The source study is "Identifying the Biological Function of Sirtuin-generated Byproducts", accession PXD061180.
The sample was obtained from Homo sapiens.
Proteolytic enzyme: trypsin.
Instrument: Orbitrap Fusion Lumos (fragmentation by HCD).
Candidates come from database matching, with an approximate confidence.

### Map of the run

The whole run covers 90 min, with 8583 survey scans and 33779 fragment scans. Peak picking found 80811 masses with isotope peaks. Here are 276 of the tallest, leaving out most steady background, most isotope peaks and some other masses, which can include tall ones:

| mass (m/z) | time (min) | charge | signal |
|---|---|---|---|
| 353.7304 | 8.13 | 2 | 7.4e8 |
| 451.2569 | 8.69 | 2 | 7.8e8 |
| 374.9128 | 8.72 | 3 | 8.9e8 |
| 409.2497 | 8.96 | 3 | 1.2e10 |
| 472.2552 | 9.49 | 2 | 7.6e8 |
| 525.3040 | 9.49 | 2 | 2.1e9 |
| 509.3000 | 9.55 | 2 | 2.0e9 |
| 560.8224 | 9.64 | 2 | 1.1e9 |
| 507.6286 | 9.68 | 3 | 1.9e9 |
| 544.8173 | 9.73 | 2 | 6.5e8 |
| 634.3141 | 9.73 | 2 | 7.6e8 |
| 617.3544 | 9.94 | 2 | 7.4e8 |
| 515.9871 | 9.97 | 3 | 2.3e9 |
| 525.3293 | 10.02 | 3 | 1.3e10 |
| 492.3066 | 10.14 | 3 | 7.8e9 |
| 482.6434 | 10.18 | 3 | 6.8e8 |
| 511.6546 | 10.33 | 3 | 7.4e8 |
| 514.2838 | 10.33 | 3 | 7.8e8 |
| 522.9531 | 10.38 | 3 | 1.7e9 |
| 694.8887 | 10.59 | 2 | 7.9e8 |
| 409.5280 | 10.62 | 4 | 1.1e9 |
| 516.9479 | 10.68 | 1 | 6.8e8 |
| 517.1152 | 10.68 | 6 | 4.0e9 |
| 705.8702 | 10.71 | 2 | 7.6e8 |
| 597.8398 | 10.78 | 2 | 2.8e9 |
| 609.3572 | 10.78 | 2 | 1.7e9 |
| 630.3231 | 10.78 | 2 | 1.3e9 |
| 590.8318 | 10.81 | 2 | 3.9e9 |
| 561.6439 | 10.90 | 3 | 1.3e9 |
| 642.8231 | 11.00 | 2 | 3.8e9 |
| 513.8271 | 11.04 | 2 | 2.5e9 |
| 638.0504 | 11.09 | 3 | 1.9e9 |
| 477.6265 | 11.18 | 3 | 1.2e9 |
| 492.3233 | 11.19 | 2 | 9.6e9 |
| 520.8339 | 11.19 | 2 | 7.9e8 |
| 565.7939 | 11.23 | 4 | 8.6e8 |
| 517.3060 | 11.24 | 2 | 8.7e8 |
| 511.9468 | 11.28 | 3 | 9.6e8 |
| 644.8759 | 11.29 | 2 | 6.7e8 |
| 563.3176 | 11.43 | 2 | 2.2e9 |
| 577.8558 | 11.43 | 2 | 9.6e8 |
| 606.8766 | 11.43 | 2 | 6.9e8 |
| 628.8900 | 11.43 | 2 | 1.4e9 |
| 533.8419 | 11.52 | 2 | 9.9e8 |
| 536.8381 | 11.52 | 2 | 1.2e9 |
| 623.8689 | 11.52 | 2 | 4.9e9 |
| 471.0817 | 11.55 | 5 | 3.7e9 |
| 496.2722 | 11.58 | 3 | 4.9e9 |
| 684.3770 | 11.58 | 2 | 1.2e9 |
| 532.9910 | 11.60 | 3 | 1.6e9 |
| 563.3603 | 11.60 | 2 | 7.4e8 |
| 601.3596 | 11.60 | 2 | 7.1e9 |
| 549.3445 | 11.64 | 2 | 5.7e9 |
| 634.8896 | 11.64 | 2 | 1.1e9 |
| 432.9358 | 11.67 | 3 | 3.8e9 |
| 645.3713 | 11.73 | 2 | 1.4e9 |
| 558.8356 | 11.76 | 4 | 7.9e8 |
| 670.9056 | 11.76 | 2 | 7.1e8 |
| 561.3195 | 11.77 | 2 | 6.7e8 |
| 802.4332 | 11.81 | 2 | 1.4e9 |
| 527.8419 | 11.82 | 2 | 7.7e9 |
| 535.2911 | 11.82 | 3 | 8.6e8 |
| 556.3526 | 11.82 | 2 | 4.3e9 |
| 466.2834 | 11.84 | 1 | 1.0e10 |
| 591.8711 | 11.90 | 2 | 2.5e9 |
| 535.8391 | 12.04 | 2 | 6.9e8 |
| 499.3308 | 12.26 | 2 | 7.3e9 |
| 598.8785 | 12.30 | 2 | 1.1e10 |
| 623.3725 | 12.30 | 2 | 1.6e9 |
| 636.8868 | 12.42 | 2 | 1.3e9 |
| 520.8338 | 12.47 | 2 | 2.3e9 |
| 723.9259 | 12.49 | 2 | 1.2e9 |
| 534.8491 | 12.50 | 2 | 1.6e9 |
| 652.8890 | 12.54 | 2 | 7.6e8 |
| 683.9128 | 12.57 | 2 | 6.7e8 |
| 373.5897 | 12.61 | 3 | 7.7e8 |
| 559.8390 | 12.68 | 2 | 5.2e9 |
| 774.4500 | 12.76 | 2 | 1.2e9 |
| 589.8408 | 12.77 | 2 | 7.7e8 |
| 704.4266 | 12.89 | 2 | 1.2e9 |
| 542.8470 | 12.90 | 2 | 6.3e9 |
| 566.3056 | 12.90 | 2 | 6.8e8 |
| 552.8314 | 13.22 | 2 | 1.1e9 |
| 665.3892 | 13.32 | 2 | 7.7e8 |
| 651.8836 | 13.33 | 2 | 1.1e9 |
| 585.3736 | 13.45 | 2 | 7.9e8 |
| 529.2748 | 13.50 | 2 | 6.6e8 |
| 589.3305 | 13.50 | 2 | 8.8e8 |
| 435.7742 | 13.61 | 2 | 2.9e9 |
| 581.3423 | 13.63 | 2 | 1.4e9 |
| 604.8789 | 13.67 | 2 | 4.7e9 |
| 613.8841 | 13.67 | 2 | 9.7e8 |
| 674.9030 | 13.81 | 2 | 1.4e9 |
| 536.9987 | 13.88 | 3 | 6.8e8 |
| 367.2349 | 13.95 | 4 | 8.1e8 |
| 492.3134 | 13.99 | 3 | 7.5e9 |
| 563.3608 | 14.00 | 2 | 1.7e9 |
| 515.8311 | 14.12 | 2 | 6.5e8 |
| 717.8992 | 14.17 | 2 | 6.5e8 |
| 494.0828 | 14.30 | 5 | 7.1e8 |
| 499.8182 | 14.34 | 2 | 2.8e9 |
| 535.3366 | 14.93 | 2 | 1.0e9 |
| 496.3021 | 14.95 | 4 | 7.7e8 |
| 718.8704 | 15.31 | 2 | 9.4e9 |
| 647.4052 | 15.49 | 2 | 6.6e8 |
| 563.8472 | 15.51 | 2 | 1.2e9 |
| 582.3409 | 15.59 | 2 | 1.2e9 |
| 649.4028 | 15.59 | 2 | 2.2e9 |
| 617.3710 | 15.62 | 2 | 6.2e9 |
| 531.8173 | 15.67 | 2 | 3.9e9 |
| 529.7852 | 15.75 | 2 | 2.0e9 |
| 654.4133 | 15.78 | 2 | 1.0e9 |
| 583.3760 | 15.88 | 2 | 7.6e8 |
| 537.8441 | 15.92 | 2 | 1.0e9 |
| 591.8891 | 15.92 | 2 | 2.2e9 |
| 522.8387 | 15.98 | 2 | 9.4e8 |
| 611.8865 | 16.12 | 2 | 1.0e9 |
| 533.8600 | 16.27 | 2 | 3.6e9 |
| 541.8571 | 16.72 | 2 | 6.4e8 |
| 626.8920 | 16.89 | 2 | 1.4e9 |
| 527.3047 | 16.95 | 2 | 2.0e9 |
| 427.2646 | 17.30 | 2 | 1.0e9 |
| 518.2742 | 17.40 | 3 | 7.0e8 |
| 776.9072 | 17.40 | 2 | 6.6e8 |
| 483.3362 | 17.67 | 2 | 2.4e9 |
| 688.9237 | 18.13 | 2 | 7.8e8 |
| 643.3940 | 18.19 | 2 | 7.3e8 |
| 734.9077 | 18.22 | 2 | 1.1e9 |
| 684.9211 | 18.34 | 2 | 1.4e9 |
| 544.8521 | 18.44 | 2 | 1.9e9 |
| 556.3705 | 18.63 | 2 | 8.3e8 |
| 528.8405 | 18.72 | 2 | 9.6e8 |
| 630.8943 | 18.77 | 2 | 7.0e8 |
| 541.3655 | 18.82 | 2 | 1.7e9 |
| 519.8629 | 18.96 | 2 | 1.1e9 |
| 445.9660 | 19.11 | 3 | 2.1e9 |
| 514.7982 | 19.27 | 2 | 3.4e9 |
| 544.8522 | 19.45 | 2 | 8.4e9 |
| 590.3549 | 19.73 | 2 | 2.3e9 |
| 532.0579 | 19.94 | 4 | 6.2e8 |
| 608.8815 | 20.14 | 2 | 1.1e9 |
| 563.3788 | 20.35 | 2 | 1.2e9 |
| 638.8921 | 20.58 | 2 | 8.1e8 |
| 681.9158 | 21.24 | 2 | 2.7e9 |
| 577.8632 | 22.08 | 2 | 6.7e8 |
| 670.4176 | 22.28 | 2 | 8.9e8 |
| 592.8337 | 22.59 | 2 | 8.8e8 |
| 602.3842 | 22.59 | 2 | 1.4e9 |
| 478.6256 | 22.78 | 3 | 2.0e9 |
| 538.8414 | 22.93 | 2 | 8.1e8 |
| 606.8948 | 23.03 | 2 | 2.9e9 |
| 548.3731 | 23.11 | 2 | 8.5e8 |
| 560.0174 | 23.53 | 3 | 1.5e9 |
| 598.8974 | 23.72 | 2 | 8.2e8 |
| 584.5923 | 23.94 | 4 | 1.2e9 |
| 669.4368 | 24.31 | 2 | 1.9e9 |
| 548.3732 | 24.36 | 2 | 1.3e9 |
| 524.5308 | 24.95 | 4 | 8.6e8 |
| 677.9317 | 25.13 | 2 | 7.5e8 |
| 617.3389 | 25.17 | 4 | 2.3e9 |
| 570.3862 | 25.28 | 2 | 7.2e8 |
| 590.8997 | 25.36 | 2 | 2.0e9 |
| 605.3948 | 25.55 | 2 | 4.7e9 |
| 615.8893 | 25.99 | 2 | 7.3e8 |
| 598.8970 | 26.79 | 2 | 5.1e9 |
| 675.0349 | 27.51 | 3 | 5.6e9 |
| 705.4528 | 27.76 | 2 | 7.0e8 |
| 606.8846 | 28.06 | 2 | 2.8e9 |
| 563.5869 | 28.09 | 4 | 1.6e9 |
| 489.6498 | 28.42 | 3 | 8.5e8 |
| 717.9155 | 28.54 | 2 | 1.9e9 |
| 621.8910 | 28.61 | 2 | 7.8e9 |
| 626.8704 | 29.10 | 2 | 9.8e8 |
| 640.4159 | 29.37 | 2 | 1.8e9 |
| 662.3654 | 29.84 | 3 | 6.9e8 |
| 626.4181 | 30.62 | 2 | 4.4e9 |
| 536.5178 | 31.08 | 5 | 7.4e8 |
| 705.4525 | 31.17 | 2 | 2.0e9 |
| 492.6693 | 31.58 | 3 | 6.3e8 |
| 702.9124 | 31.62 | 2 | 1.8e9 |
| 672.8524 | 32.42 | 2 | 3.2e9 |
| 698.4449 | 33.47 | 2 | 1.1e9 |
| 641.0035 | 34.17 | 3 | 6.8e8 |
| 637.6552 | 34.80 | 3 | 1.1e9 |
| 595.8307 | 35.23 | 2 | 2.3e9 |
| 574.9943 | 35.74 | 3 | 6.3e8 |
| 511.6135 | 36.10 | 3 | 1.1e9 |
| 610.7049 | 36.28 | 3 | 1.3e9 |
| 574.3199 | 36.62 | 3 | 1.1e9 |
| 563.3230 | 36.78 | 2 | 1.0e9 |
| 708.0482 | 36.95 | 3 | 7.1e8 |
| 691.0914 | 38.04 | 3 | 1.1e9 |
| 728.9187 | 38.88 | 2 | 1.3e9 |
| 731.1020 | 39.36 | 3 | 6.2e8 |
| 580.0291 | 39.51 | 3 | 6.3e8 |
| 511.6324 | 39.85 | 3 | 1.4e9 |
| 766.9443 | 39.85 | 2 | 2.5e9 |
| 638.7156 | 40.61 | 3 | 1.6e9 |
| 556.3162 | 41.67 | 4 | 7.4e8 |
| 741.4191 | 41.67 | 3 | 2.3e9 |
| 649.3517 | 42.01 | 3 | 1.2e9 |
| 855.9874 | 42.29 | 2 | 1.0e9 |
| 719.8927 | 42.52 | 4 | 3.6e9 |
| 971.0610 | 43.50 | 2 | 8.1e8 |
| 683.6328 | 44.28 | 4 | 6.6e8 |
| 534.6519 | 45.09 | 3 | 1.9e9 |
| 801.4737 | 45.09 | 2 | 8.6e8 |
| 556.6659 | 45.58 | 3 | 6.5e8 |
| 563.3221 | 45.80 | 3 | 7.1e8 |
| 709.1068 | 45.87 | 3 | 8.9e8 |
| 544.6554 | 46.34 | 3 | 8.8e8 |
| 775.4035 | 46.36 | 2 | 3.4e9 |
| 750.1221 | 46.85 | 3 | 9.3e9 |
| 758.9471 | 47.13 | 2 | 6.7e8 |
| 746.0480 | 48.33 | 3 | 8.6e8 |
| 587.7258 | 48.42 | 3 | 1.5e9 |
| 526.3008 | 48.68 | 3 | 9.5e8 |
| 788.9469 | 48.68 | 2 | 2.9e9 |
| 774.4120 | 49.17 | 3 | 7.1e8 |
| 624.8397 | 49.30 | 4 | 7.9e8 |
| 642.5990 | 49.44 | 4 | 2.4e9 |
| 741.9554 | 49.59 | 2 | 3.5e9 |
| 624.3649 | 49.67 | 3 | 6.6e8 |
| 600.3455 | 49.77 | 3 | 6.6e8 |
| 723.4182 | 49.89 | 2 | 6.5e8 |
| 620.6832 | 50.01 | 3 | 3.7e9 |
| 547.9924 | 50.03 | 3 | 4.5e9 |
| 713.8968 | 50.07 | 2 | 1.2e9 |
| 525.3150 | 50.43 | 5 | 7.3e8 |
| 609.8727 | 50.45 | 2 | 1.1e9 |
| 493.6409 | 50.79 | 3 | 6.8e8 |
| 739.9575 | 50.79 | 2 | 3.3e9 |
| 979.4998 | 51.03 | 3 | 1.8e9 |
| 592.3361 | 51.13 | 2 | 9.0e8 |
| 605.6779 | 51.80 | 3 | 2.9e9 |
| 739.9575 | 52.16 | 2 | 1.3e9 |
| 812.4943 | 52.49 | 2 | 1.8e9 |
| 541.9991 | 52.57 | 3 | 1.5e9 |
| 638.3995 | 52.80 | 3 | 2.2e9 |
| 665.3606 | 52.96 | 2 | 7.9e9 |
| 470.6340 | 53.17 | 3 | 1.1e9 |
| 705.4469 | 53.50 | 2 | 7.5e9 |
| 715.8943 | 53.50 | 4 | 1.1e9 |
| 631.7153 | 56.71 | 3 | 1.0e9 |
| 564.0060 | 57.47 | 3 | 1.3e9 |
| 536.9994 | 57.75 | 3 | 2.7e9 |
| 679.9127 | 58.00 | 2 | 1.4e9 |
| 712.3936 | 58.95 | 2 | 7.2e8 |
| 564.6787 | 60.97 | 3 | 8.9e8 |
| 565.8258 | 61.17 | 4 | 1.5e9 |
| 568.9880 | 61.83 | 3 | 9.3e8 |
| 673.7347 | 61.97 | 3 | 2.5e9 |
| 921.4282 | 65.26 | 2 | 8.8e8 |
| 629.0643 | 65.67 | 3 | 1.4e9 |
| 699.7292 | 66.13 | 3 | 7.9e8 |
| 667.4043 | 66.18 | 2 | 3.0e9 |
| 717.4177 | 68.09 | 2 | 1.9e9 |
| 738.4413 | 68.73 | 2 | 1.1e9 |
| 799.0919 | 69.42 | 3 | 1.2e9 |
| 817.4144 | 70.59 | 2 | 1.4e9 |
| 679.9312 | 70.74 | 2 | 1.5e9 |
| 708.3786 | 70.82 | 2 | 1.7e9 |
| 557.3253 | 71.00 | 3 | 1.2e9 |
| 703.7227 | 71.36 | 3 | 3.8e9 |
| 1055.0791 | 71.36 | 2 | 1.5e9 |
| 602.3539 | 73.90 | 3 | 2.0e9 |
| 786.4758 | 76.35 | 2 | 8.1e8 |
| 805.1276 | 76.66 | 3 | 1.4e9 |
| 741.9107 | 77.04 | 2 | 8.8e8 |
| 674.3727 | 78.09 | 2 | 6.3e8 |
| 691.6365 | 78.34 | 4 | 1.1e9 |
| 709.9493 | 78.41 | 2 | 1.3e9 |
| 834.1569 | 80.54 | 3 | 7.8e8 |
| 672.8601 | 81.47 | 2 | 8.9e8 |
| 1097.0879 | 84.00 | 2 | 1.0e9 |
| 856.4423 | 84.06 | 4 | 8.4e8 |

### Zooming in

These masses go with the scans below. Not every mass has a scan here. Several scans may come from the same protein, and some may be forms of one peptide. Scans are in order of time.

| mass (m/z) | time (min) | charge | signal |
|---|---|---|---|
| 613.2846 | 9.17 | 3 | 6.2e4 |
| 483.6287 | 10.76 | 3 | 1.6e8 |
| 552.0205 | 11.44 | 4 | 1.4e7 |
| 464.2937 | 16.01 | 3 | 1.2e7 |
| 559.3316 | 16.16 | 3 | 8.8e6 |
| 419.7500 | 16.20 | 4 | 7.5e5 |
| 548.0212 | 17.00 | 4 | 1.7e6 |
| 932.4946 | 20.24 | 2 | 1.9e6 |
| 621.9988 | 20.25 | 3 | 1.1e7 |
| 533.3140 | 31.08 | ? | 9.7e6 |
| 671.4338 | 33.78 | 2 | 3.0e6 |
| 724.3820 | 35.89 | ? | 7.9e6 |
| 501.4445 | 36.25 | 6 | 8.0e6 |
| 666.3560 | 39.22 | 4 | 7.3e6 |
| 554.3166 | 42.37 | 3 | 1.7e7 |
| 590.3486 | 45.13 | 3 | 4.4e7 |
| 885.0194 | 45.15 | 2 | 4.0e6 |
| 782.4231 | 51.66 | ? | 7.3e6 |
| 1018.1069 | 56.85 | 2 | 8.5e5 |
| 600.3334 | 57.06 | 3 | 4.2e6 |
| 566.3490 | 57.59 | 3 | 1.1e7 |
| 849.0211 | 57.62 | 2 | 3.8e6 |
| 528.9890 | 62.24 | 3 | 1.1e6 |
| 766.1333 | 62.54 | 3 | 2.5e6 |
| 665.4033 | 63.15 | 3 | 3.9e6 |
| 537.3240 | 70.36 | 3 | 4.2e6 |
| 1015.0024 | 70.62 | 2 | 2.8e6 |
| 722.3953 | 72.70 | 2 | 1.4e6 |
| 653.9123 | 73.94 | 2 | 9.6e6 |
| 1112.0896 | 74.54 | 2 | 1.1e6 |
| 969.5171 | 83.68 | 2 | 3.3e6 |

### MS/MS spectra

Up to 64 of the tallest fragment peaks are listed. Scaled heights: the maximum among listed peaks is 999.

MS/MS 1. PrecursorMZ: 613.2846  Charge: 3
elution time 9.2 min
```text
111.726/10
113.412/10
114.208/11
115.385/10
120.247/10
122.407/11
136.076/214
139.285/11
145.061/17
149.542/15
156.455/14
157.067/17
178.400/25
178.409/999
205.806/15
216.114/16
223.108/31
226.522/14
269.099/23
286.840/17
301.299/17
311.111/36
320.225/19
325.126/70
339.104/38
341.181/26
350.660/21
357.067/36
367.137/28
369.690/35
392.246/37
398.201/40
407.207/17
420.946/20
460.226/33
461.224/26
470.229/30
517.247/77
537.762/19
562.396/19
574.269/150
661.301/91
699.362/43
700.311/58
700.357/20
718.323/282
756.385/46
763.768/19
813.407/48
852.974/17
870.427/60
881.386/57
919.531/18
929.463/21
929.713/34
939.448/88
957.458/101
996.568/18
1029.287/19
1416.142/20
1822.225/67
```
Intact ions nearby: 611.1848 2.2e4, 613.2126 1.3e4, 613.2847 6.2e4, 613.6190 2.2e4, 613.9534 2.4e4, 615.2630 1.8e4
Fragment ions:
ion	m/z
y6	460.226
y7	517.247
y8	574.269
y9	661.301
y10	718.323
y11	881.386
b1	392.246
b4	699.362
b5	756.385
b6	813.407
b7	870.427
b8	957.458
y10-H2O	700.311
y10-H2O 2+	350.660
b8-H2O	939.448
a8	929.463
GS internal	145.061
imm Y	136.076
Top candidate: [TMTpro]-SYGSGGGSYGSGGGGGGGR - firm

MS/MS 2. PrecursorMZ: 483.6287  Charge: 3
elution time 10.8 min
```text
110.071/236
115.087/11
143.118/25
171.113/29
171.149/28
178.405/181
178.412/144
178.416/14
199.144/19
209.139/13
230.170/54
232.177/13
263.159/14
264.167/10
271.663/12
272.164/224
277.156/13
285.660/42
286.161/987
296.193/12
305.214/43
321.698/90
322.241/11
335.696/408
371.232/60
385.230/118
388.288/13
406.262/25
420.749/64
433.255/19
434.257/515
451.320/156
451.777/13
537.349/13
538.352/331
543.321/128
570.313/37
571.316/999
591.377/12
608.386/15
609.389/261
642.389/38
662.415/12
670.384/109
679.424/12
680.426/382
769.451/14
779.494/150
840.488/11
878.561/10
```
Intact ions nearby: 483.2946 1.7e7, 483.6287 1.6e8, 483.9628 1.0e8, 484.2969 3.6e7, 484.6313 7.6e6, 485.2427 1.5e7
Fragment ions:
ion	m/z
y1	451.320
y2	538.352
y3	609.389
y4	680.426
y5	779.494
y6	878.561
b1	434.257
b2	571.316
b2 2+	286.161
b3	670.384
b3 2+	335.696
b4	769.451
b4 2+	385.230
b5	840.488
b5 2+	420.749
y3-H2O	591.377
y3-H2O 2+	296.193
y4-H2O	662.415
b2-H2O 2+	277.156
a1	406.262
a2	543.321
a3	642.389
VA-CO internal	143.118
VA internal	171.113
VV-CO internal	171.149
VV internal	199.144
imm H	110.071
intact tag	305.214
Top candidate: [TMTpro]-EHVVAASK[TMTpro] - firm

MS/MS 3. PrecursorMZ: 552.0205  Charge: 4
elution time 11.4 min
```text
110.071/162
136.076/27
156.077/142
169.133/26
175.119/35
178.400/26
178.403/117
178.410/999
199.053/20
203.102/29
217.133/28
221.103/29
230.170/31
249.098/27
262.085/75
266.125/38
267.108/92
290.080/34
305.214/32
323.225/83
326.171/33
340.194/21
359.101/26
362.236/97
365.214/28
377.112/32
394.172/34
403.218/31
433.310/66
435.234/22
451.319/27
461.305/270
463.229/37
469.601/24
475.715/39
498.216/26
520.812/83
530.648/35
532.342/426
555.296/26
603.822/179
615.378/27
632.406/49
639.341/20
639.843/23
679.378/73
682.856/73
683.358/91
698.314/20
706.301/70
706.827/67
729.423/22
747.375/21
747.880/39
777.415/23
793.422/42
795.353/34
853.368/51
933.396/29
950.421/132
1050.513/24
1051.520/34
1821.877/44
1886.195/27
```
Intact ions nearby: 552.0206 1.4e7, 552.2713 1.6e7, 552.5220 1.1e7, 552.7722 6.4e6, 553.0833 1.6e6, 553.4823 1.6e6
Fragment ions:
ion	m/z
y1	156.077
y7	706.301
y8	853.368
y9	950.421
y9 2+	475.715
y13 2+	706.827
b1	362.236
b2	461.305
b3	532.342
b4	679.378
b5	793.422
y2-H2O	266.125
y2-NH3	267.108
y9-NH3	933.396
y13-NH3 2+	698.314
b4-CH4SO	615.378
b5-CH4SO	729.423
a2	433.310
PVE internal	326.171
PVEH internal	463.229
imm H	110.071
intact tag	305.214
Top candidate: [TMTpro]-GVAM[Oxidation]NPVEHPFGGGNHQH - firm

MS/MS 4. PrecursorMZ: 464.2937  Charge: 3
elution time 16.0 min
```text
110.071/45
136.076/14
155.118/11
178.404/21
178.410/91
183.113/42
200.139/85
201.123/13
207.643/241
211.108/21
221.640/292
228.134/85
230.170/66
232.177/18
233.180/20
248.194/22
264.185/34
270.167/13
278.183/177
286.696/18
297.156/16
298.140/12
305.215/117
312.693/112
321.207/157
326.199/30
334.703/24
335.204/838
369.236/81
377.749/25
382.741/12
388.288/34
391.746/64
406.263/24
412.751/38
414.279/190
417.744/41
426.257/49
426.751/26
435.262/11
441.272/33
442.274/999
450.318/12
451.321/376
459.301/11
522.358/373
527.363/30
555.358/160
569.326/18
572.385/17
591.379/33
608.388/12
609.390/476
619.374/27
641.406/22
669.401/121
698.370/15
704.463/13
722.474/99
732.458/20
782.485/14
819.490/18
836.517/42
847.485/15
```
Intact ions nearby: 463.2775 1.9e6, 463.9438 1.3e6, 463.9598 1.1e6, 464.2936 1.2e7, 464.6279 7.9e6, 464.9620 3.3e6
Fragment ions:
ion	m/z
y1	451.321
y2	522.358
y3	609.390
y4	722.474
y5	836.517
b1	442.274
b1 2+	221.640
b2	555.358
b2 2+	278.183
b3	669.401
b3 2+	335.204
b4	782.485
b4 2+	391.746
b5 2+	435.262
y3-H2O	591.379
y4-H2O	704.463
y5-NH3	819.490
b3-H2O 2+	326.199
b4-H2O 2+	382.741
b5-H2O 2+	426.257
b5-NH3 2+	426.751
a1	414.279
a2	527.363
a3	641.406
LS-H2O internal	183.113
LN-CO internal	200.139
LS internal	201.123
LN internal	228.134
imm H	110.071
intact tag	305.215
Top candidate: [TMTpro]-HLNLSAK[TMTpro] - firm

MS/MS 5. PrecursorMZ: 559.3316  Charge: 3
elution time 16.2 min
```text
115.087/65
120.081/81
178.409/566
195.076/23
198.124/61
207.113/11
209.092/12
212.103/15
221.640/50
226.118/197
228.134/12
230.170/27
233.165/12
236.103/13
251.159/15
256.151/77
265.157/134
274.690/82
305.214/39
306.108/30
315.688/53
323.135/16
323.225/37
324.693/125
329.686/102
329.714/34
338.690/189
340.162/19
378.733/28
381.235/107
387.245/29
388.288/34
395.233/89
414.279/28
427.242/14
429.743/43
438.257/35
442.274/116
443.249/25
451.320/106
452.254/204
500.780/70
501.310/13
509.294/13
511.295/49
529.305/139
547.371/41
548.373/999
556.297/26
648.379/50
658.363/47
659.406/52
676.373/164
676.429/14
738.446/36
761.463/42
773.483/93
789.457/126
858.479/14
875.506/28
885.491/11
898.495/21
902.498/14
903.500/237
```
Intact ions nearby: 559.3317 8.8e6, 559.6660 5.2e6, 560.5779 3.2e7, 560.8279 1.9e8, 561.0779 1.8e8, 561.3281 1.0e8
Fragment ions:
ion	m/z
y1	451.320
y2	548.373
y2 2+	274.690
y3	676.429
y4	773.483
y4 2+	387.245
b1	442.274
b1 2+	221.640
b2	529.305
b2 2+	265.157
b3	676.373
b3 2+	338.690
b4	789.457
b4 2+	395.233
b5	903.500
b5 2+	452.254
b6 2+	500.780
y3-NH3	659.406
y4-NH3 2+	378.733
b2-H2O	511.295
b2-H2O 2+	256.151
b3-H2O	658.363
b3-H2O 2+	329.686
b5-H2O	885.491
b5-H2O 2+	443.249
b7-NH3 2+	556.297
a1	414.279
a2	501.310
a3	648.379
a4	761.463
a5	875.506
PQ-CO internal	198.124
NP internal	212.103
PQ internal	226.118
IN internal	228.134
NPQ internal	340.162
imm F	120.081
intact tag	305.214
Top candidate: [TMTpro]-HSFINPQPK[TMTpro] - firm

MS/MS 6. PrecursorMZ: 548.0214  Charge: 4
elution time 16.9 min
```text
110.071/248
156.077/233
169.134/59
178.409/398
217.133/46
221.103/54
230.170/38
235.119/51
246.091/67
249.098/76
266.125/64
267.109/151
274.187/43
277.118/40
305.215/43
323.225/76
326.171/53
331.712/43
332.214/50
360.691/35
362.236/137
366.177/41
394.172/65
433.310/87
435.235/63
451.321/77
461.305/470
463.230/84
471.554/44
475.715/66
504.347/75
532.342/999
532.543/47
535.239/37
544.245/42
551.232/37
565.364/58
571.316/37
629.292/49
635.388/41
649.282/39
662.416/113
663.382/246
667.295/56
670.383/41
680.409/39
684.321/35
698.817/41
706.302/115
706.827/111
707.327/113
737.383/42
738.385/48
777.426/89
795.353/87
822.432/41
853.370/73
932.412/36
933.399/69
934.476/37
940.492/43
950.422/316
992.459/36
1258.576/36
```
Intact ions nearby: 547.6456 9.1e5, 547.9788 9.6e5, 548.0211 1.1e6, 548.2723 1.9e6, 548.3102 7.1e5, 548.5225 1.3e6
Compared with scan 3, this peptide measures about 16.00 Da lighter. Recurring here: that scan's b2, b3, y1, y7, y8, y9, y9 2+ and y13 2+. Shifted by that mass: scan 3's b4 to 663.382, b5 to 777.426.
Fragment ions:
ion	m/z
y1	156.077
y4	535.239
y6	649.282
y7	706.302
y8	853.370
y9	950.422
y9 2+	475.715
y10 2+	544.245
y13 2+	706.827
y13 3+	471.554
b1	362.236
b2	461.305
b3	532.342
b4	663.382
b5	777.426
y2-H2O	266.125
y2-NH3	267.109
y9-NH3	933.399
a2	433.310
a3	504.347
a4	635.388
HP internal	235.119
MN internal	246.091
PVE internal	326.171
VEH internal	366.177
PVEH internal	463.230
imm H	110.071
intact tag	305.215
y13 2+ 13C	707.327
Top candidate: [TMTpro]-GVAMNPVEHPFGGGNHQH - firm

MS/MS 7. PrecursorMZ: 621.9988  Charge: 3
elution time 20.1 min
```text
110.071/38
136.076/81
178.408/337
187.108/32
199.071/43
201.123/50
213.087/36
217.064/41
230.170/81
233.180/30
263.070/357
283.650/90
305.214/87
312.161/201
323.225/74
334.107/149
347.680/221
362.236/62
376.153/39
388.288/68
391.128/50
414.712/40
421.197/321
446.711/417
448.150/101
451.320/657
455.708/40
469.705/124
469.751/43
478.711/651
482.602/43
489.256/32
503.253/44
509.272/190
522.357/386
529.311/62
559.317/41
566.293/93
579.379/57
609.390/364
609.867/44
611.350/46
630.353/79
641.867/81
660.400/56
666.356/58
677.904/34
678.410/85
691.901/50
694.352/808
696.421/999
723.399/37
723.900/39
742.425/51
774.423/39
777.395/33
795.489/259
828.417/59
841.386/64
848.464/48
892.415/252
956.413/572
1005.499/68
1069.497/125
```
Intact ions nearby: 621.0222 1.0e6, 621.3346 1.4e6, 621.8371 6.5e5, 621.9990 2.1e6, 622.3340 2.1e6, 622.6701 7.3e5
Fragment ions:
ion	m/z
y1	451.320
y2	522.357
y3	609.390
y4	696.421
y5	795.489
b1	362.236
b2	509.272
b3	566.293
b5	694.352
b6	841.386
b7	956.413
b8	1069.497
y4-H2O	678.410
b4-CH4SO	559.317
b5-CH4SO	630.353
b7-CH4SO	892.415
b8-CH4SO	1005.499
a5	666.356
VS internal	187.108
M[Oxidation]D internal	263.070
AM[Oxidation]D internal	334.107
M[Oxidation]DL internal	376.153
GAM[Oxidation]D internal	391.128
intact tag	305.214
Top candidate: [TMTpro]-GM[Oxidation]GGAM[Oxidation]DLVSSAK[TMTpro] - firm

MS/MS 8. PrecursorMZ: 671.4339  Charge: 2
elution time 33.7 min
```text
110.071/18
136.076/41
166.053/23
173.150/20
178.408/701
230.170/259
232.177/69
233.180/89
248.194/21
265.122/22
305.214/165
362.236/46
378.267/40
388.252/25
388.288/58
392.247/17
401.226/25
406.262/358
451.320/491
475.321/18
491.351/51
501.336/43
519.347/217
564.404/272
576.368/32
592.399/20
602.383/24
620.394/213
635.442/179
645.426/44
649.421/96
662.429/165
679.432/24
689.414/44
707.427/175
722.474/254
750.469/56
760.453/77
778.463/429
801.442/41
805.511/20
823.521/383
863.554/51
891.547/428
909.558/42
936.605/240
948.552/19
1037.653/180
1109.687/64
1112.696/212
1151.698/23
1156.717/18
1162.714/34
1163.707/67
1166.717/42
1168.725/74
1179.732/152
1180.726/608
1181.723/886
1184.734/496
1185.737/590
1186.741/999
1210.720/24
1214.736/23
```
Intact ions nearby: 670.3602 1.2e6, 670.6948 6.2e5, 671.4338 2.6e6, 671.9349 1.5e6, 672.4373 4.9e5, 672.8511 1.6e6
Fragment ions:
ion	m/z
y1	451.320
y2	564.404
y3	635.442
y4	722.474
y5	823.521
y6	936.605
b1	406.262
b2	519.347
b3	620.394
b4	707.427
b5	778.463
b6	891.547
y5-H2O	805.511
b2-H2O	501.336
b3-H2O	602.383
b4-H2O	689.414
b5-H2O	760.453
a1	378.267
a2	491.351
a3	592.399
a4	679.432
a5	750.469
a6	863.554
p-H2O 2+	662.429
intact tag	305.214
Top candidate: [TMTpro]-TITSALK[TMTpro] - good or [TMTpro]-TLTSALK[TMTpro] - speculative
These differ only by I and L, which have the same mass.

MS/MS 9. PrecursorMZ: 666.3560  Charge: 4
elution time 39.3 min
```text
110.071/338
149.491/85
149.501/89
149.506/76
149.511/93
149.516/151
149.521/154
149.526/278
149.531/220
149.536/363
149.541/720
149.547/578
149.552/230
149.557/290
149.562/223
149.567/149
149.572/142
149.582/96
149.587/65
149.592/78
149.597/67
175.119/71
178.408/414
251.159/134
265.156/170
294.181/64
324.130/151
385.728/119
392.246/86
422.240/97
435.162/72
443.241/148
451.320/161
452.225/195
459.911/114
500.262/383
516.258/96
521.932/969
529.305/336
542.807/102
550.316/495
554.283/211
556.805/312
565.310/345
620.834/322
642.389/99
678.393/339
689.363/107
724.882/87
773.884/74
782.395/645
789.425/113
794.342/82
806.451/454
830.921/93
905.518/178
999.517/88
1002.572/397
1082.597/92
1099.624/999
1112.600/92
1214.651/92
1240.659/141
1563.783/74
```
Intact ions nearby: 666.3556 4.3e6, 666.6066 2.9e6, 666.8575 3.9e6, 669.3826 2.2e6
Fragment ions:
ion	m/z
y1	175.119
y3	452.225
y4	565.310
y5	678.393
y6	806.451
y7	905.518
y8	1002.572
y9	1099.624
y9 2+	550.316
y10	1214.651
b1	392.246
b2	529.305
b2 2+	265.156
b3	642.389
b4 2+	385.728
b5 2+	443.241
b6	999.517
b6 2+	500.262
b7	1112.600
b7 2+	556.805
b8	1240.659
b8 2+	620.834
b9 2+	689.363
b9 3+	459.911
b10 2+	724.882
b11	1563.783
b11 2+	782.395
b11 3+	521.932
b12 2+	830.921
b12 3+	554.283
y6-NH3	789.425
y9-NH3	1082.597
b11-NH3 2+	773.884
PPV internal	294.181
HAD internal	324.130
PPVQ internal	422.240
imm H	110.071
Top candidate: [TMTpro]-SHLQDNIQHADPPVQILYNR - firm

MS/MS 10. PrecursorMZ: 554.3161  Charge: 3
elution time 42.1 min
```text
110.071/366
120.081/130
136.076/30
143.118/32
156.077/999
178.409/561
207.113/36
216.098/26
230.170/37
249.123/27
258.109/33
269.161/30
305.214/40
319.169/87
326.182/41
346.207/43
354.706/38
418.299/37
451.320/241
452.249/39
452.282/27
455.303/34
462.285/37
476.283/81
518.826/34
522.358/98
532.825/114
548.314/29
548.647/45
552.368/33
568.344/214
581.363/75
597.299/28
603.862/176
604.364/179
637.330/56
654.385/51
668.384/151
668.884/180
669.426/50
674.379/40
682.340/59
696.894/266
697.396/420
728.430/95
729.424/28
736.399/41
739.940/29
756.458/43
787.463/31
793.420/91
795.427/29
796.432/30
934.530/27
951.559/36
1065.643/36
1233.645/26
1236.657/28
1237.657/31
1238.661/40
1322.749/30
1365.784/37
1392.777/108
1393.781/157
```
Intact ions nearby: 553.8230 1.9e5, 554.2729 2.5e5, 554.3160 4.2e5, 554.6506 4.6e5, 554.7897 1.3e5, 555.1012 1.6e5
Fragment ions:
ion	m/z
y1	156.077
y2	269.161
y3	326.182
y6	597.299
b3 2+	346.207
b5	951.559
b5 2+	476.283
b6 2+	532.825
b7 2+	568.344
b8 2+	603.862
b9 2+	668.384
b10	1392.777
b10 2+	696.894
b3-NH3	674.379
b4-NH3	787.463
b5-NH3	934.530
p-H2O 3+	548.314
AEG internal	258.109
imm H	110.071
imm F	120.081
intact tag	305.214
p-H2O 3+ 13C	548.647
b8 2+ 13C	604.364
b9 2+ 13C	668.884
b10 2+ 13C	697.396
b10 13C	1393.781
Top candidate: [TMTpro]-RTELFIAAEGIH - firm

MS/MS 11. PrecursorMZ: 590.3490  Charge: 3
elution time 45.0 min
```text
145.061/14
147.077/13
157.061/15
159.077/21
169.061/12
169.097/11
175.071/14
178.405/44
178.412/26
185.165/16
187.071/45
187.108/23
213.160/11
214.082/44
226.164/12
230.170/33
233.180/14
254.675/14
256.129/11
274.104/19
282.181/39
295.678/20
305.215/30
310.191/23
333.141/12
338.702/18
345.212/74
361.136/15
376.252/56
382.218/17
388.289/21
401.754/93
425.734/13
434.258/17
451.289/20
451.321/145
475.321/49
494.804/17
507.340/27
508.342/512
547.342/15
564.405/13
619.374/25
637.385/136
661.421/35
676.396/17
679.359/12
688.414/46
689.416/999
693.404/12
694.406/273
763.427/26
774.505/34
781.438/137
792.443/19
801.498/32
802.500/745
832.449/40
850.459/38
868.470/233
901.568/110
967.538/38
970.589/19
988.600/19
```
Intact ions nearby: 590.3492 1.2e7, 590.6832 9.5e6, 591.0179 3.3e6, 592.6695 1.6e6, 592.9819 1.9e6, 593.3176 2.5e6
Fragment ions:
ion	m/z
y1	451.321
y1 2+	226.164
y2	508.342
y2 2+	254.675
y3	637.385
y4	694.406
y5	781.438
y6	868.470
y7	967.538
b1	376.252
b2	475.321
b4	689.416
b5	802.500
b6	901.568
b7	988.600
y3-H2O	619.374
y3-H2O 2+	310.191
y4-H2O	676.396
y4-H2O 2+	338.702
y5-H2O	763.427
y5-H2O 2+	382.218
y6-H2O	850.459
y6-H2O 2+	425.734
b7-H2O	970.589
a4	661.421
a5	774.505
SG internal	145.061
SS-CO internal	147.077
SS-H2O internal	157.061
GE-CO internal	159.077
GE-H2O internal	169.061
VS-H2O internal	169.097
SS internal	175.071
VL-CO internal	185.165
GE internal	187.071
VS internal	187.108
VL internal	213.160
SGE internal	274.104
SSGE internal	361.136
intact tag	305.215
Top candidate: [TMTpro]-AVDVLVSSGEGK[TMTpro] - firm

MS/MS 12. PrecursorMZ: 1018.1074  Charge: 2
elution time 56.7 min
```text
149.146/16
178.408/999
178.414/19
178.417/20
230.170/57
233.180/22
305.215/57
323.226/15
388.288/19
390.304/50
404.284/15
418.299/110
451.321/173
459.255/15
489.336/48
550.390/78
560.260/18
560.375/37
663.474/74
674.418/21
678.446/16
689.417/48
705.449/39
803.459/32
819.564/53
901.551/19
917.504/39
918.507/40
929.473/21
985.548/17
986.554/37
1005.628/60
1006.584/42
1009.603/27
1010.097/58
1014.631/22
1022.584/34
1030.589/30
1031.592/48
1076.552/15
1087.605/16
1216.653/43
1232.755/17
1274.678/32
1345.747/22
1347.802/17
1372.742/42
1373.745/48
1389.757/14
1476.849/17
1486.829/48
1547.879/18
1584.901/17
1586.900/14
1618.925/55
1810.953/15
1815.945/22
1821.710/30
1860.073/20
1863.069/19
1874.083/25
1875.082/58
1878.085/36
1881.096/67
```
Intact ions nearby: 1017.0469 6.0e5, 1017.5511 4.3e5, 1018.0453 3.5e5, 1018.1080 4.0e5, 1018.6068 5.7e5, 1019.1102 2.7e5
Fragment ions:
ion	m/z
y1	451.321
y2	550.390
y3	663.474
y5	819.564
y7	1005.628
y9	1232.755
b1	418.299
b2	489.336
b3	560.375
b4	689.417
b5	803.459
b6	917.504
b7	1030.589
b8	1087.605
b9	1216.653
b11	1372.742
b13	1584.901
a1	390.304
p-NH3 2+	1009.603
intact tag	305.215
b6 13C	918.507
p-NH3 2+ 13C	1010.097
b11 13C	1373.745
Top candidate: [TMTpro]-IAAENNLGEGVIVK[TMTpro] - firm

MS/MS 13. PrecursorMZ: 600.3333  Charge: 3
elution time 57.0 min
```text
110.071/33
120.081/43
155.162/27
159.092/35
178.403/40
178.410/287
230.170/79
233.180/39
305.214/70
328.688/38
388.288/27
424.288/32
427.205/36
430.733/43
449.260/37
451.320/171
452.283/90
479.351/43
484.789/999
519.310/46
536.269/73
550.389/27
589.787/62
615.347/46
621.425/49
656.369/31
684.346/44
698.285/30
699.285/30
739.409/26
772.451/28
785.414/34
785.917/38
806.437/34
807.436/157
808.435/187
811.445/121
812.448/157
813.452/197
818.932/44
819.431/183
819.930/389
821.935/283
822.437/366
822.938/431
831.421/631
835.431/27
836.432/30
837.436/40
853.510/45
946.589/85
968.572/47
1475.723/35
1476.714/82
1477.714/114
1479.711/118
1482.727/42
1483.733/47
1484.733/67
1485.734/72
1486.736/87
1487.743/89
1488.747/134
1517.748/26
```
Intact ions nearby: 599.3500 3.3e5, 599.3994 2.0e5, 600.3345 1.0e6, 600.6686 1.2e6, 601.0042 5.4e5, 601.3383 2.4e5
Fragment ions:
ion	m/z
y1	451.320
y2	550.389
y3	621.425
y4	772.451
y6	968.572
y6 2+	484.789
b1	452.283
b2	615.347
b4	831.421
y5-H2O	853.510
a1	424.288
imm F	120.081
intact tag	305.214
Top candidate: [TMTpro]-FYTDPVEAVK[TMTpro] with a sodium ion in place of a proton (+21.982 Da); the site is not settled - good

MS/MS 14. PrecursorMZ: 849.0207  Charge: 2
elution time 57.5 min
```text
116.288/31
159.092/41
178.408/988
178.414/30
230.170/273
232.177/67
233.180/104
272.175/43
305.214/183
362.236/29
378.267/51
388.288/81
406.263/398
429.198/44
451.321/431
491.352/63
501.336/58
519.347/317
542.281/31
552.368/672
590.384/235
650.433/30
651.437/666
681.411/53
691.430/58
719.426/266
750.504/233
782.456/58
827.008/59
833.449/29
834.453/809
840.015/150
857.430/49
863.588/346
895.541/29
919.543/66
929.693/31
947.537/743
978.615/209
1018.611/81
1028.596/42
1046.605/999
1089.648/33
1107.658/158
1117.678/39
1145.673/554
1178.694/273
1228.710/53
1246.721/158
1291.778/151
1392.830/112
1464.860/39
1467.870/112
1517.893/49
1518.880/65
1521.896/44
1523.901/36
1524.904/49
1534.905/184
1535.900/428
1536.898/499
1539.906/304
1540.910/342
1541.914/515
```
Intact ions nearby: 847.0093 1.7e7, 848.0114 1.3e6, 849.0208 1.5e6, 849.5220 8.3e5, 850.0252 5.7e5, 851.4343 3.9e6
Fragment ions:
ion	m/z
y1	451.321
y2	552.368
y3	651.437
y4	750.504
y5	863.588
y6	978.615
y7	1107.658
y8	1178.694
y9	1291.778
b1	406.263
b2	519.347
b3	590.384
b4	719.426
b5	834.453
b6	947.537
b7	1046.605
b8	1145.673
b9	1246.721
y7-H2O	1089.648
b2-H2O	501.336
b7-H2O	1028.596
b9-H2O	1228.710
a1	378.267
a2	491.352
a4	691.430
a6	919.543
a7	1018.611
a8	1117.678
p-H2O 2+	840.015
IAED internal	429.198
intact tag	305.214
Top candidate: [TMTpro]-TIAEDLVVTK[TMTpro] - firm

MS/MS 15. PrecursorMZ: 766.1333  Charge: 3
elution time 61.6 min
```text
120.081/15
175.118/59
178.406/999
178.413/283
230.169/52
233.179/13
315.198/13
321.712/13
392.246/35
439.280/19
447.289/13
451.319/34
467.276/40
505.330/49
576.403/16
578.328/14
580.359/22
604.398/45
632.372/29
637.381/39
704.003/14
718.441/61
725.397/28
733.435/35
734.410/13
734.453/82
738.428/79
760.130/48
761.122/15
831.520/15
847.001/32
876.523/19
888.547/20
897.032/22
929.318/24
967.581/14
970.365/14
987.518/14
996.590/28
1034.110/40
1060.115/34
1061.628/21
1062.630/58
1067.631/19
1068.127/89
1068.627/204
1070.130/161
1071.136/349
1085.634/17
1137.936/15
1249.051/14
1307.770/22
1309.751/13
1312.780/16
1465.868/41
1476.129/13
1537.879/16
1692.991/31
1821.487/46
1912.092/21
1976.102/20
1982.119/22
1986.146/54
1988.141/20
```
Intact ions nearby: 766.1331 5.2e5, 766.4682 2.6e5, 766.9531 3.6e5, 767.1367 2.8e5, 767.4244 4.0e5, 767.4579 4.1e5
Fragment ions:
ion	m/z
y1	175.118
y6	632.372
y12	1465.868
y12 2+	733.435
y14	1692.991
y14 2+	847.001
b1	392.246
b2	505.330
b3	604.398
b4	718.441
b5	831.520
b6	888.547
b12 2+	876.523
b14-H2O 2+	967.581
a3	576.403
p-H2O 3+	760.130
Top candidate: [TMTpro]-SLVNLGGSK[TMTpro]SISISVAR - firm

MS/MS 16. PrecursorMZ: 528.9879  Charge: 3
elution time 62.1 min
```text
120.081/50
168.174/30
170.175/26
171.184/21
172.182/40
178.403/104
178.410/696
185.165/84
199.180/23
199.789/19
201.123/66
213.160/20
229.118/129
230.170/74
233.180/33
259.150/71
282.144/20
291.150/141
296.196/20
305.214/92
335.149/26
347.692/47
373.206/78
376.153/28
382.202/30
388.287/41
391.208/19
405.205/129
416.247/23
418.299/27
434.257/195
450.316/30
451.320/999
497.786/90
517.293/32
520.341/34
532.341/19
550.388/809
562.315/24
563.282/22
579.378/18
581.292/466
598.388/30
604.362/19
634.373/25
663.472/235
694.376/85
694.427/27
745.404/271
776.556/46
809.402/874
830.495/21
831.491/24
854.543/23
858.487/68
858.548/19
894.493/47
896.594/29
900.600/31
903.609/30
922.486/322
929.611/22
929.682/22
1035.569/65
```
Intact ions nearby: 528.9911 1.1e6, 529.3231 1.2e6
Fragment ions:
ion	m/z
y1	451.320
y2	550.388
y3	663.472
y4	776.556
b1	434.257
b2	581.292
b3	694.376
b4	809.402
b5	922.486
b6	1035.569
b2-CH4SO	517.293
b2-H2O	563.282
b4-CH4SO	745.404
b5-CH4SO	858.487
a5	894.493
LV-CO internal	185.165
LD-CO internal	201.123
LV internal	213.160
LD internal	229.118
M[Oxidation]LD internal	376.153
intact tag	305.214
Top candidate: [TMTpro]-EM[Oxidation]LDILVK[TMTpro] - firm

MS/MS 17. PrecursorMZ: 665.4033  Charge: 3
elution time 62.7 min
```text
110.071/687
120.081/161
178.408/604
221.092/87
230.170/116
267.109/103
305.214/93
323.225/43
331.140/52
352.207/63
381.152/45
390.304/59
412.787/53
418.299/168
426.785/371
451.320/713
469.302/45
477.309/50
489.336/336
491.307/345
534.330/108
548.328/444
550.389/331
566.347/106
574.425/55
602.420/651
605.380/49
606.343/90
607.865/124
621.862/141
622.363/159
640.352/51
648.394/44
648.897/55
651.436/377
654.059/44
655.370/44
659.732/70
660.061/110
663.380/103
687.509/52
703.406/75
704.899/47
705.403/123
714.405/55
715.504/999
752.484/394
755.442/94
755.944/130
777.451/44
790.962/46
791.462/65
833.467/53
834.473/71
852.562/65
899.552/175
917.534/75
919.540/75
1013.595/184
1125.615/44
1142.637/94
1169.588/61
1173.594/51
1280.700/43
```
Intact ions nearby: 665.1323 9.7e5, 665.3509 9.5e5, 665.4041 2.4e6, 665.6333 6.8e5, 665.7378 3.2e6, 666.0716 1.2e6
Fragment ions:
ion	m/z
y1	451.320
y2	550.389
y3	651.436
y4	752.484
y5	899.552
y6	1013.595
y7	1142.637
y8 2+	640.352
b1	418.299
b2	489.336
b3	602.420
b4	715.504
b5	852.562
b5 2+	426.785
b6 2+	491.307
b7 2+	548.328
b8 2+	621.862
y7-NH3	1125.615
b9-H2O 2+	663.380
a1	390.304
a3	574.425
a4	687.509
p-NH3 3+	659.732
HE internal	267.109
HEN internal	381.152
imm H	110.071
imm F	120.081
intact tag	305.214
b8 2+ 13C	622.363
p-NH3 3+ 13C	660.061
Top candidate: [TMTpro]-IAILHENFTTVK[TMTpro] - firm

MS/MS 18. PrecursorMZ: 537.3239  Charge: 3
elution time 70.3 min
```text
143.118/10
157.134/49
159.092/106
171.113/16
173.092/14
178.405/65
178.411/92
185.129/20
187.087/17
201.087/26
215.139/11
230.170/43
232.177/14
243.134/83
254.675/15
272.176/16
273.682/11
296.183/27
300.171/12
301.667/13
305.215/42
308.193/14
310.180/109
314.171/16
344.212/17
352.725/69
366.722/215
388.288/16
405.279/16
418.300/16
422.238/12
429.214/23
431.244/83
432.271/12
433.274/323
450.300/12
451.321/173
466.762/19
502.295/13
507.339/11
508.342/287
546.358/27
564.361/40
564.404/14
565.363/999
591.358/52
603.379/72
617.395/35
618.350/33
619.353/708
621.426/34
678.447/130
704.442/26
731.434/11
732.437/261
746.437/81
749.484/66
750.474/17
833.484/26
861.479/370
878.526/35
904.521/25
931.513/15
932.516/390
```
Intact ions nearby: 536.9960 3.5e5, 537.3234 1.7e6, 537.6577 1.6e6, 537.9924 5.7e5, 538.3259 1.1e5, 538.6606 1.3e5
Fragment ions:
ion	m/z
y1	451.321
y2	508.342
y2 2+	254.675
y3	565.363
y4	678.447
y5	749.484
y6	878.526
b1	433.274
b2	619.353
b3	732.437
b4	861.479
b5	932.516
a1	405.279
a2	591.358
a3	704.442
a4	833.484
a5	904.521
LG-CO internal	143.118
AL-CO internal	157.134
LG internal	171.113
EA-CO internal	173.092
AL internal	185.129
EA internal	201.087
LE-CO internal	215.139
LE internal	243.134
WL-CO internal	272.176
WL internal	300.171
LEA internal	314.171
WLE internal	429.214
imm W	159.092
intact tag	305.215
Top candidate: [TMTpro]-QWLEALGGK[TMTpro] - firm

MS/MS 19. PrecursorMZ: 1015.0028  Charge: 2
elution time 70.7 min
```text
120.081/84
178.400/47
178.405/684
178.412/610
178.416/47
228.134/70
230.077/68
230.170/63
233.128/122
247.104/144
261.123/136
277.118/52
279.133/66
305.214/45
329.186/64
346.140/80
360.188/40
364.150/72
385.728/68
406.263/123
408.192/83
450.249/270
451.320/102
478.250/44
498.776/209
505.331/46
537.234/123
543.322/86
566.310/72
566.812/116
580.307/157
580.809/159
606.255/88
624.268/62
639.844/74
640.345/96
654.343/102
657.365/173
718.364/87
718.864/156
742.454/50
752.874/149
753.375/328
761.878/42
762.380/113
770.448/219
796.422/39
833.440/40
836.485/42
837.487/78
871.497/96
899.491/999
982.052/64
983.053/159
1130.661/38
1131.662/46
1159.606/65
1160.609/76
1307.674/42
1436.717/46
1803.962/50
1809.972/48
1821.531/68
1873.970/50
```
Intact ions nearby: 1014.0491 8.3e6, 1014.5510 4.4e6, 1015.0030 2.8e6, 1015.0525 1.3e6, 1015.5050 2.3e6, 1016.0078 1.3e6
Fragment ions:
ion	m/z
y2	247.104
y3	360.188
b1	406.263
b2	543.322
b3	657.365
b4	770.448
b5	899.491
b7	1159.606
b7 2+	580.307
b9 2+	718.364
b10 2+	761.878
y2-NH3	230.077
b10-H2O 2+	752.874
a4	742.454
a5	871.497
FES-H2O internal	346.140
FES internal	364.150
PYF internal	408.192
EPYF internal	537.234
PYFES internal	624.268
imm F	120.081
intact tag	305.214
b7 2+ 13C	580.809
b7 13C	1160.609
Top candidate: [TMTpro]-THNLEPYFESFINN - firm

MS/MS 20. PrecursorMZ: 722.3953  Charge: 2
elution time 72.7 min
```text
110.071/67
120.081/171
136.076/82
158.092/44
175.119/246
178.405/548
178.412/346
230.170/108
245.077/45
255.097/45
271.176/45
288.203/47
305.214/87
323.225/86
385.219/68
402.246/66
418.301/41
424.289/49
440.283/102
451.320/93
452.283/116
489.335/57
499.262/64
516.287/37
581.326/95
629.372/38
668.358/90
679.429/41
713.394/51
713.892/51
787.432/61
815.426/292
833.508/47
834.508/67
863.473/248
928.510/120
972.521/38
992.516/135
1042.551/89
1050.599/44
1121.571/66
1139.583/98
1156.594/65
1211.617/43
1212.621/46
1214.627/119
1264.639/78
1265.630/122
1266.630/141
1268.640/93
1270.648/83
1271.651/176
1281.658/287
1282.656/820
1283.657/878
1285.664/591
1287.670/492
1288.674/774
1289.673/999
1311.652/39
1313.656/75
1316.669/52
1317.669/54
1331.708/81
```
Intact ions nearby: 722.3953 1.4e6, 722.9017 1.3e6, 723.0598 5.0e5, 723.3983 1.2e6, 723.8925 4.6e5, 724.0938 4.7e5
Fragment ions:
ion	m/z
y1	175.119
y2	288.203
y3	402.246
y4	516.287
y5	629.372
y7	863.473
y8	992.516
b1	452.283
b2	581.326
b3	668.358
b4	815.426
b5	928.510
b6	1042.551
b7	1156.594
y1-NH3	158.092
y2-NH3	271.176
y3-NH3	385.219
y4-NH3	499.262
a1	424.289
a4	787.432
p-H2O 2+	713.394
p-NH3 2+	713.892
imm F	120.081
intact tag	305.214
Top candidate: [TMTpro]-FESFINNLR - good

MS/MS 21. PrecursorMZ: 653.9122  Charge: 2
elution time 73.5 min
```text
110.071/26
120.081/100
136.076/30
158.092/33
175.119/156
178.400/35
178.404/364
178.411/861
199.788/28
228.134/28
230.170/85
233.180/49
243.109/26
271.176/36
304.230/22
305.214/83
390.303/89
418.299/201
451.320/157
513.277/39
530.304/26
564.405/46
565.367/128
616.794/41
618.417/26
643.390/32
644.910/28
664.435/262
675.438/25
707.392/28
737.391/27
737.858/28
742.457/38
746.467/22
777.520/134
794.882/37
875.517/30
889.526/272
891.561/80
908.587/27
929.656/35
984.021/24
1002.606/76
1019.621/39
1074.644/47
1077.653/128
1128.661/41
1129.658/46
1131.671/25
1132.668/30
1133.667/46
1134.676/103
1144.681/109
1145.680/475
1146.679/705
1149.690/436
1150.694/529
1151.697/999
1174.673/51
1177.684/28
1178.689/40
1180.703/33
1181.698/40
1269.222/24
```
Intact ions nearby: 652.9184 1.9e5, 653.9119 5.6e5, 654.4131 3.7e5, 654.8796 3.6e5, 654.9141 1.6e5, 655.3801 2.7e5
Fragment ions:
ion	m/z
y1	175.119
y4	530.304
y5	643.390
y6	742.457
y7	889.526
b1	418.299
b2	565.367
b3	664.435
b4	777.520
b5	891.561
b6	1019.621
y1-NH3	158.092
y2-NH3	271.176
y4-NH3	513.277
a1	390.303
p-H2O 2+	644.910
imm F	120.081
intact tag	305.214
Top candidate: [TMTpro]-IFVLNQLR - firm

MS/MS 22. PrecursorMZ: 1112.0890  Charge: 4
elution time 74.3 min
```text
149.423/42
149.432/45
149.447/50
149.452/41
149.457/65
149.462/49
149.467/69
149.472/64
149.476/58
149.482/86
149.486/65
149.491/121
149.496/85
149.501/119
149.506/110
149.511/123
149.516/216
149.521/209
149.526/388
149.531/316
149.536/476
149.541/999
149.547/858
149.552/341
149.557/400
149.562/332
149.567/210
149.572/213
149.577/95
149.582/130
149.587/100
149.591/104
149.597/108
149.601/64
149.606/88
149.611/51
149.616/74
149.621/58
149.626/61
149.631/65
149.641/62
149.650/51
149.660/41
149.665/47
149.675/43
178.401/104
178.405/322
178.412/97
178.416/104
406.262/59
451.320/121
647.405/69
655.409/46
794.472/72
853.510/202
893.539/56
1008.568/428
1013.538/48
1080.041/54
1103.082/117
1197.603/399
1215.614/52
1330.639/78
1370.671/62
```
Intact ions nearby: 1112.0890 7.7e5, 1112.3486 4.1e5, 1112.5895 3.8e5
Fragment ions: none
Top candidate: none found

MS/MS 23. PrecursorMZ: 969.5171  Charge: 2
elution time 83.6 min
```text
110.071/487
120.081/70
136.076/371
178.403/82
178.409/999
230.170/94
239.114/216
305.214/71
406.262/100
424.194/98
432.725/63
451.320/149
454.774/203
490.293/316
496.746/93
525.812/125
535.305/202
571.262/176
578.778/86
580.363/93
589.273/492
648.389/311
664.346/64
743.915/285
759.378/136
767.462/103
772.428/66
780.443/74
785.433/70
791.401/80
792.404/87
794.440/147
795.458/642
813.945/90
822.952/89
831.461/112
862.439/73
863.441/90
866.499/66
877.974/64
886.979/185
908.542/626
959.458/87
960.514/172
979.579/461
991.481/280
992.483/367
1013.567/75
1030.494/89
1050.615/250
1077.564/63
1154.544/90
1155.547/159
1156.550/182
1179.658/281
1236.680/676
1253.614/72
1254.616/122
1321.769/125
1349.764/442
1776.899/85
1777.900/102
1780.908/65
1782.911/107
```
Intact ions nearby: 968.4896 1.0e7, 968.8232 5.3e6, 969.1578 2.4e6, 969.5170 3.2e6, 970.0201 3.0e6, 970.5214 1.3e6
Fragment ions:
ion	m/z
y5	589.273
y7	759.378
y9	959.458
y10	1030.494
b1	406.262
b2	535.305
b3	648.389
b4	795.458
b5	908.542
b6	979.579
b7	1050.615
b8	1179.658
b9	1236.680
b10	1349.764
b11 2+	743.915
b12 2+	794.440
b13 2+	822.952
b14 2+	886.979
y5-H2O	571.262
b12-H2O 2+	785.433
b13-H2O 2+	813.945
b14-H2O 2+	877.974
a4	767.462
a10	1321.769
p-H2O 2+	960.514
HT internal	239.114
HTGQ internal	424.194
imm H	110.071
imm F	120.081
intact tag	305.214
Top candidate: [TMTpro]-TELFIAAEGIHTGQF - firm

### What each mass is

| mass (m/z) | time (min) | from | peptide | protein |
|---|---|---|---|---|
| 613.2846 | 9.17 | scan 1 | [TMTpro]-SYGSGGGSYGSGGGGGGGR | KRT1 (or a close relative), a contaminant |
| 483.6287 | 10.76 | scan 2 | [TMTpro]-EHVVAASK[TMTpro] | EIF3CL (or a close relative) |
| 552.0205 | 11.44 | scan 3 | [TMTpro]-GVAM[Oxidation]NPVEHPFGGGNHQH | RPL8 |
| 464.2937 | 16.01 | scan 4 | [TMTpro]-HLNLSAK[TMTpro] | ARHGAP10 (or a close relative) |
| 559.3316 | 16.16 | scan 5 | [TMTpro]-HSFINPQPK[TMTpro] | EIF2AK4 |
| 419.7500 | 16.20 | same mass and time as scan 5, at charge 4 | [TMTpro]-HSFINPQPK[TMTpro] | EIF2AK4 |
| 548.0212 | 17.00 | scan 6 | [TMTpro]-GVAMNPVEHPFGGGNHQH | RPL8 |
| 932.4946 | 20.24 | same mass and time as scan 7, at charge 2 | [TMTpro]-GM[Oxidation]GGAM[Oxidation]DLVSSAK[TMTpro] | OXCT1 |
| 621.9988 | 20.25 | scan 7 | [TMTpro]-GM[Oxidation]GGAM[Oxidation]DLVSSAK[TMTpro] | OXCT1 |
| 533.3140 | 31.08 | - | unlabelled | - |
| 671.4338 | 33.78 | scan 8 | [TMTpro]-TITSALK[TMTpro] | ARHGAP10 (or a close relative) |
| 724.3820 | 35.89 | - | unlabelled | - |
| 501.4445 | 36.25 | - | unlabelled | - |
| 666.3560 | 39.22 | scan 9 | [TMTpro]-SHLQDNIQHADPPVQILYNR | EIF3CL (or a close relative) |
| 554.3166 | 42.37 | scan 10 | [TMTpro]-RTELFIAAEGIH | RPL8 |
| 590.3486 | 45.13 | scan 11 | [TMTpro]-AVDVLVSSGEGK[TMTpro] | PA2G4 |
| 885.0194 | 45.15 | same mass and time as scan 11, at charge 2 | [TMTpro]-AVDVLVSSGEGK[TMTpro] | PA2G4 |
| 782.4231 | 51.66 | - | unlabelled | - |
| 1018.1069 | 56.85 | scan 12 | [TMTpro]-IAAENNLGEGVIVK[TMTpro] | EIF3CL (or a close relative) |
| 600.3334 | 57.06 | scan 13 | [TMTpro]-FYTDPVEAVK[TMTpro] with a sodium ion in place of a proton (+21.982 Da); the site is not settled | OXCT1 |
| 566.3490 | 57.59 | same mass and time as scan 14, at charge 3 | [TMTpro]-TIAEDLVVTK[TMTpro] | PA2G4 |
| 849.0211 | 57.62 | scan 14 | [TMTpro]-TIAEDLVVTK[TMTpro] | PA2G4 |
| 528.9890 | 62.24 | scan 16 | [TMTpro]-EM[Oxidation]LDILVK[TMTpro] | ARHGAP10 |
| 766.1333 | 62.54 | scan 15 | [TMTpro]-SLVNLGGSK[TMTpro]SISISVAR | KRT1 (or a close relative), a contaminant |
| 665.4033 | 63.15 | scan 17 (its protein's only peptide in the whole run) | [TMTpro]-IAILHENFTTVK[TMTpro] | DYNC1LI2 (rests on one peptide) |
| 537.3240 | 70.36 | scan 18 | [TMTpro]-QWLEALGGK[TMTpro] | ARHGAP10 |
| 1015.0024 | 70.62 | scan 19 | [TMTpro]-THNLEPYFESFINN | KRT1 (or a close relative), a contaminant |
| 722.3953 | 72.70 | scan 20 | [TMTpro]-FESFINNLR | KRT1 (or a close relative), a contaminant |
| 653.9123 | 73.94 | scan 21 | [TMTpro]-IFVLNQLR | EIF2AK4 |
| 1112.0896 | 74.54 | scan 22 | unlabelled | - |
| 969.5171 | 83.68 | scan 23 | [TMTpro]-TELFIAAEGIHTGQF | RPL8 |

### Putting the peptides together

- Scans 1, 15, 19 and 20: 4 peptides of Keratin, type II cytoskeletal 1 (KRT1, P04264), a common contaminant. These scans cover residues 66-82, 224-239 and 531-549 of its 644 residues.
- Scans 2, 9 and 12: 3 peptides of Eukaryotic translation initiation factor 3 subunit C-like protein (EIF3CL, B5ME19). These scans cover residues 361-374, 593-612 and 736-743 of its 914 residues. Each could also come from a close relative.
- Scans 3, 6, 10 and 23: 3 peptides of Large ribosomal subunit protein uL2 (RPL8, P62917). These scans cover residues 72-87 and 201-218 of its 257 residues.
- Scans 4, 8, 16 and 18: 4 peptides of Rho GTPase-activating protein 10 (ARHGAP10, A1A4S6). These scans cover residues 148-154, 362-370, 454-460 and 508-515 of its 786 residues. 2 of the peptides could also come from a close relative.
- Scans 5 and 21: 2 peptides of eIF-2-alpha kinase GCN2 (EIF2AK4, Q9P2K8). These scans cover residues 536-544 and 948-955 of its 1649 residues.
- Scans 7 and 13: 2 peptides of Succinyl-CoA:3-ketoacid coenzyme A transferase 1, mitochondrial (OXCT1, P55809). These scans cover residues 42-51 and 422-434 of its 520 residues.
- Scans 11 and 14: 2 peptides of Proliferation-associated protein 2G4 (PA2G4, Q9UQ80). These scans cover residues 11-20 and 225-236 of its 394 residues.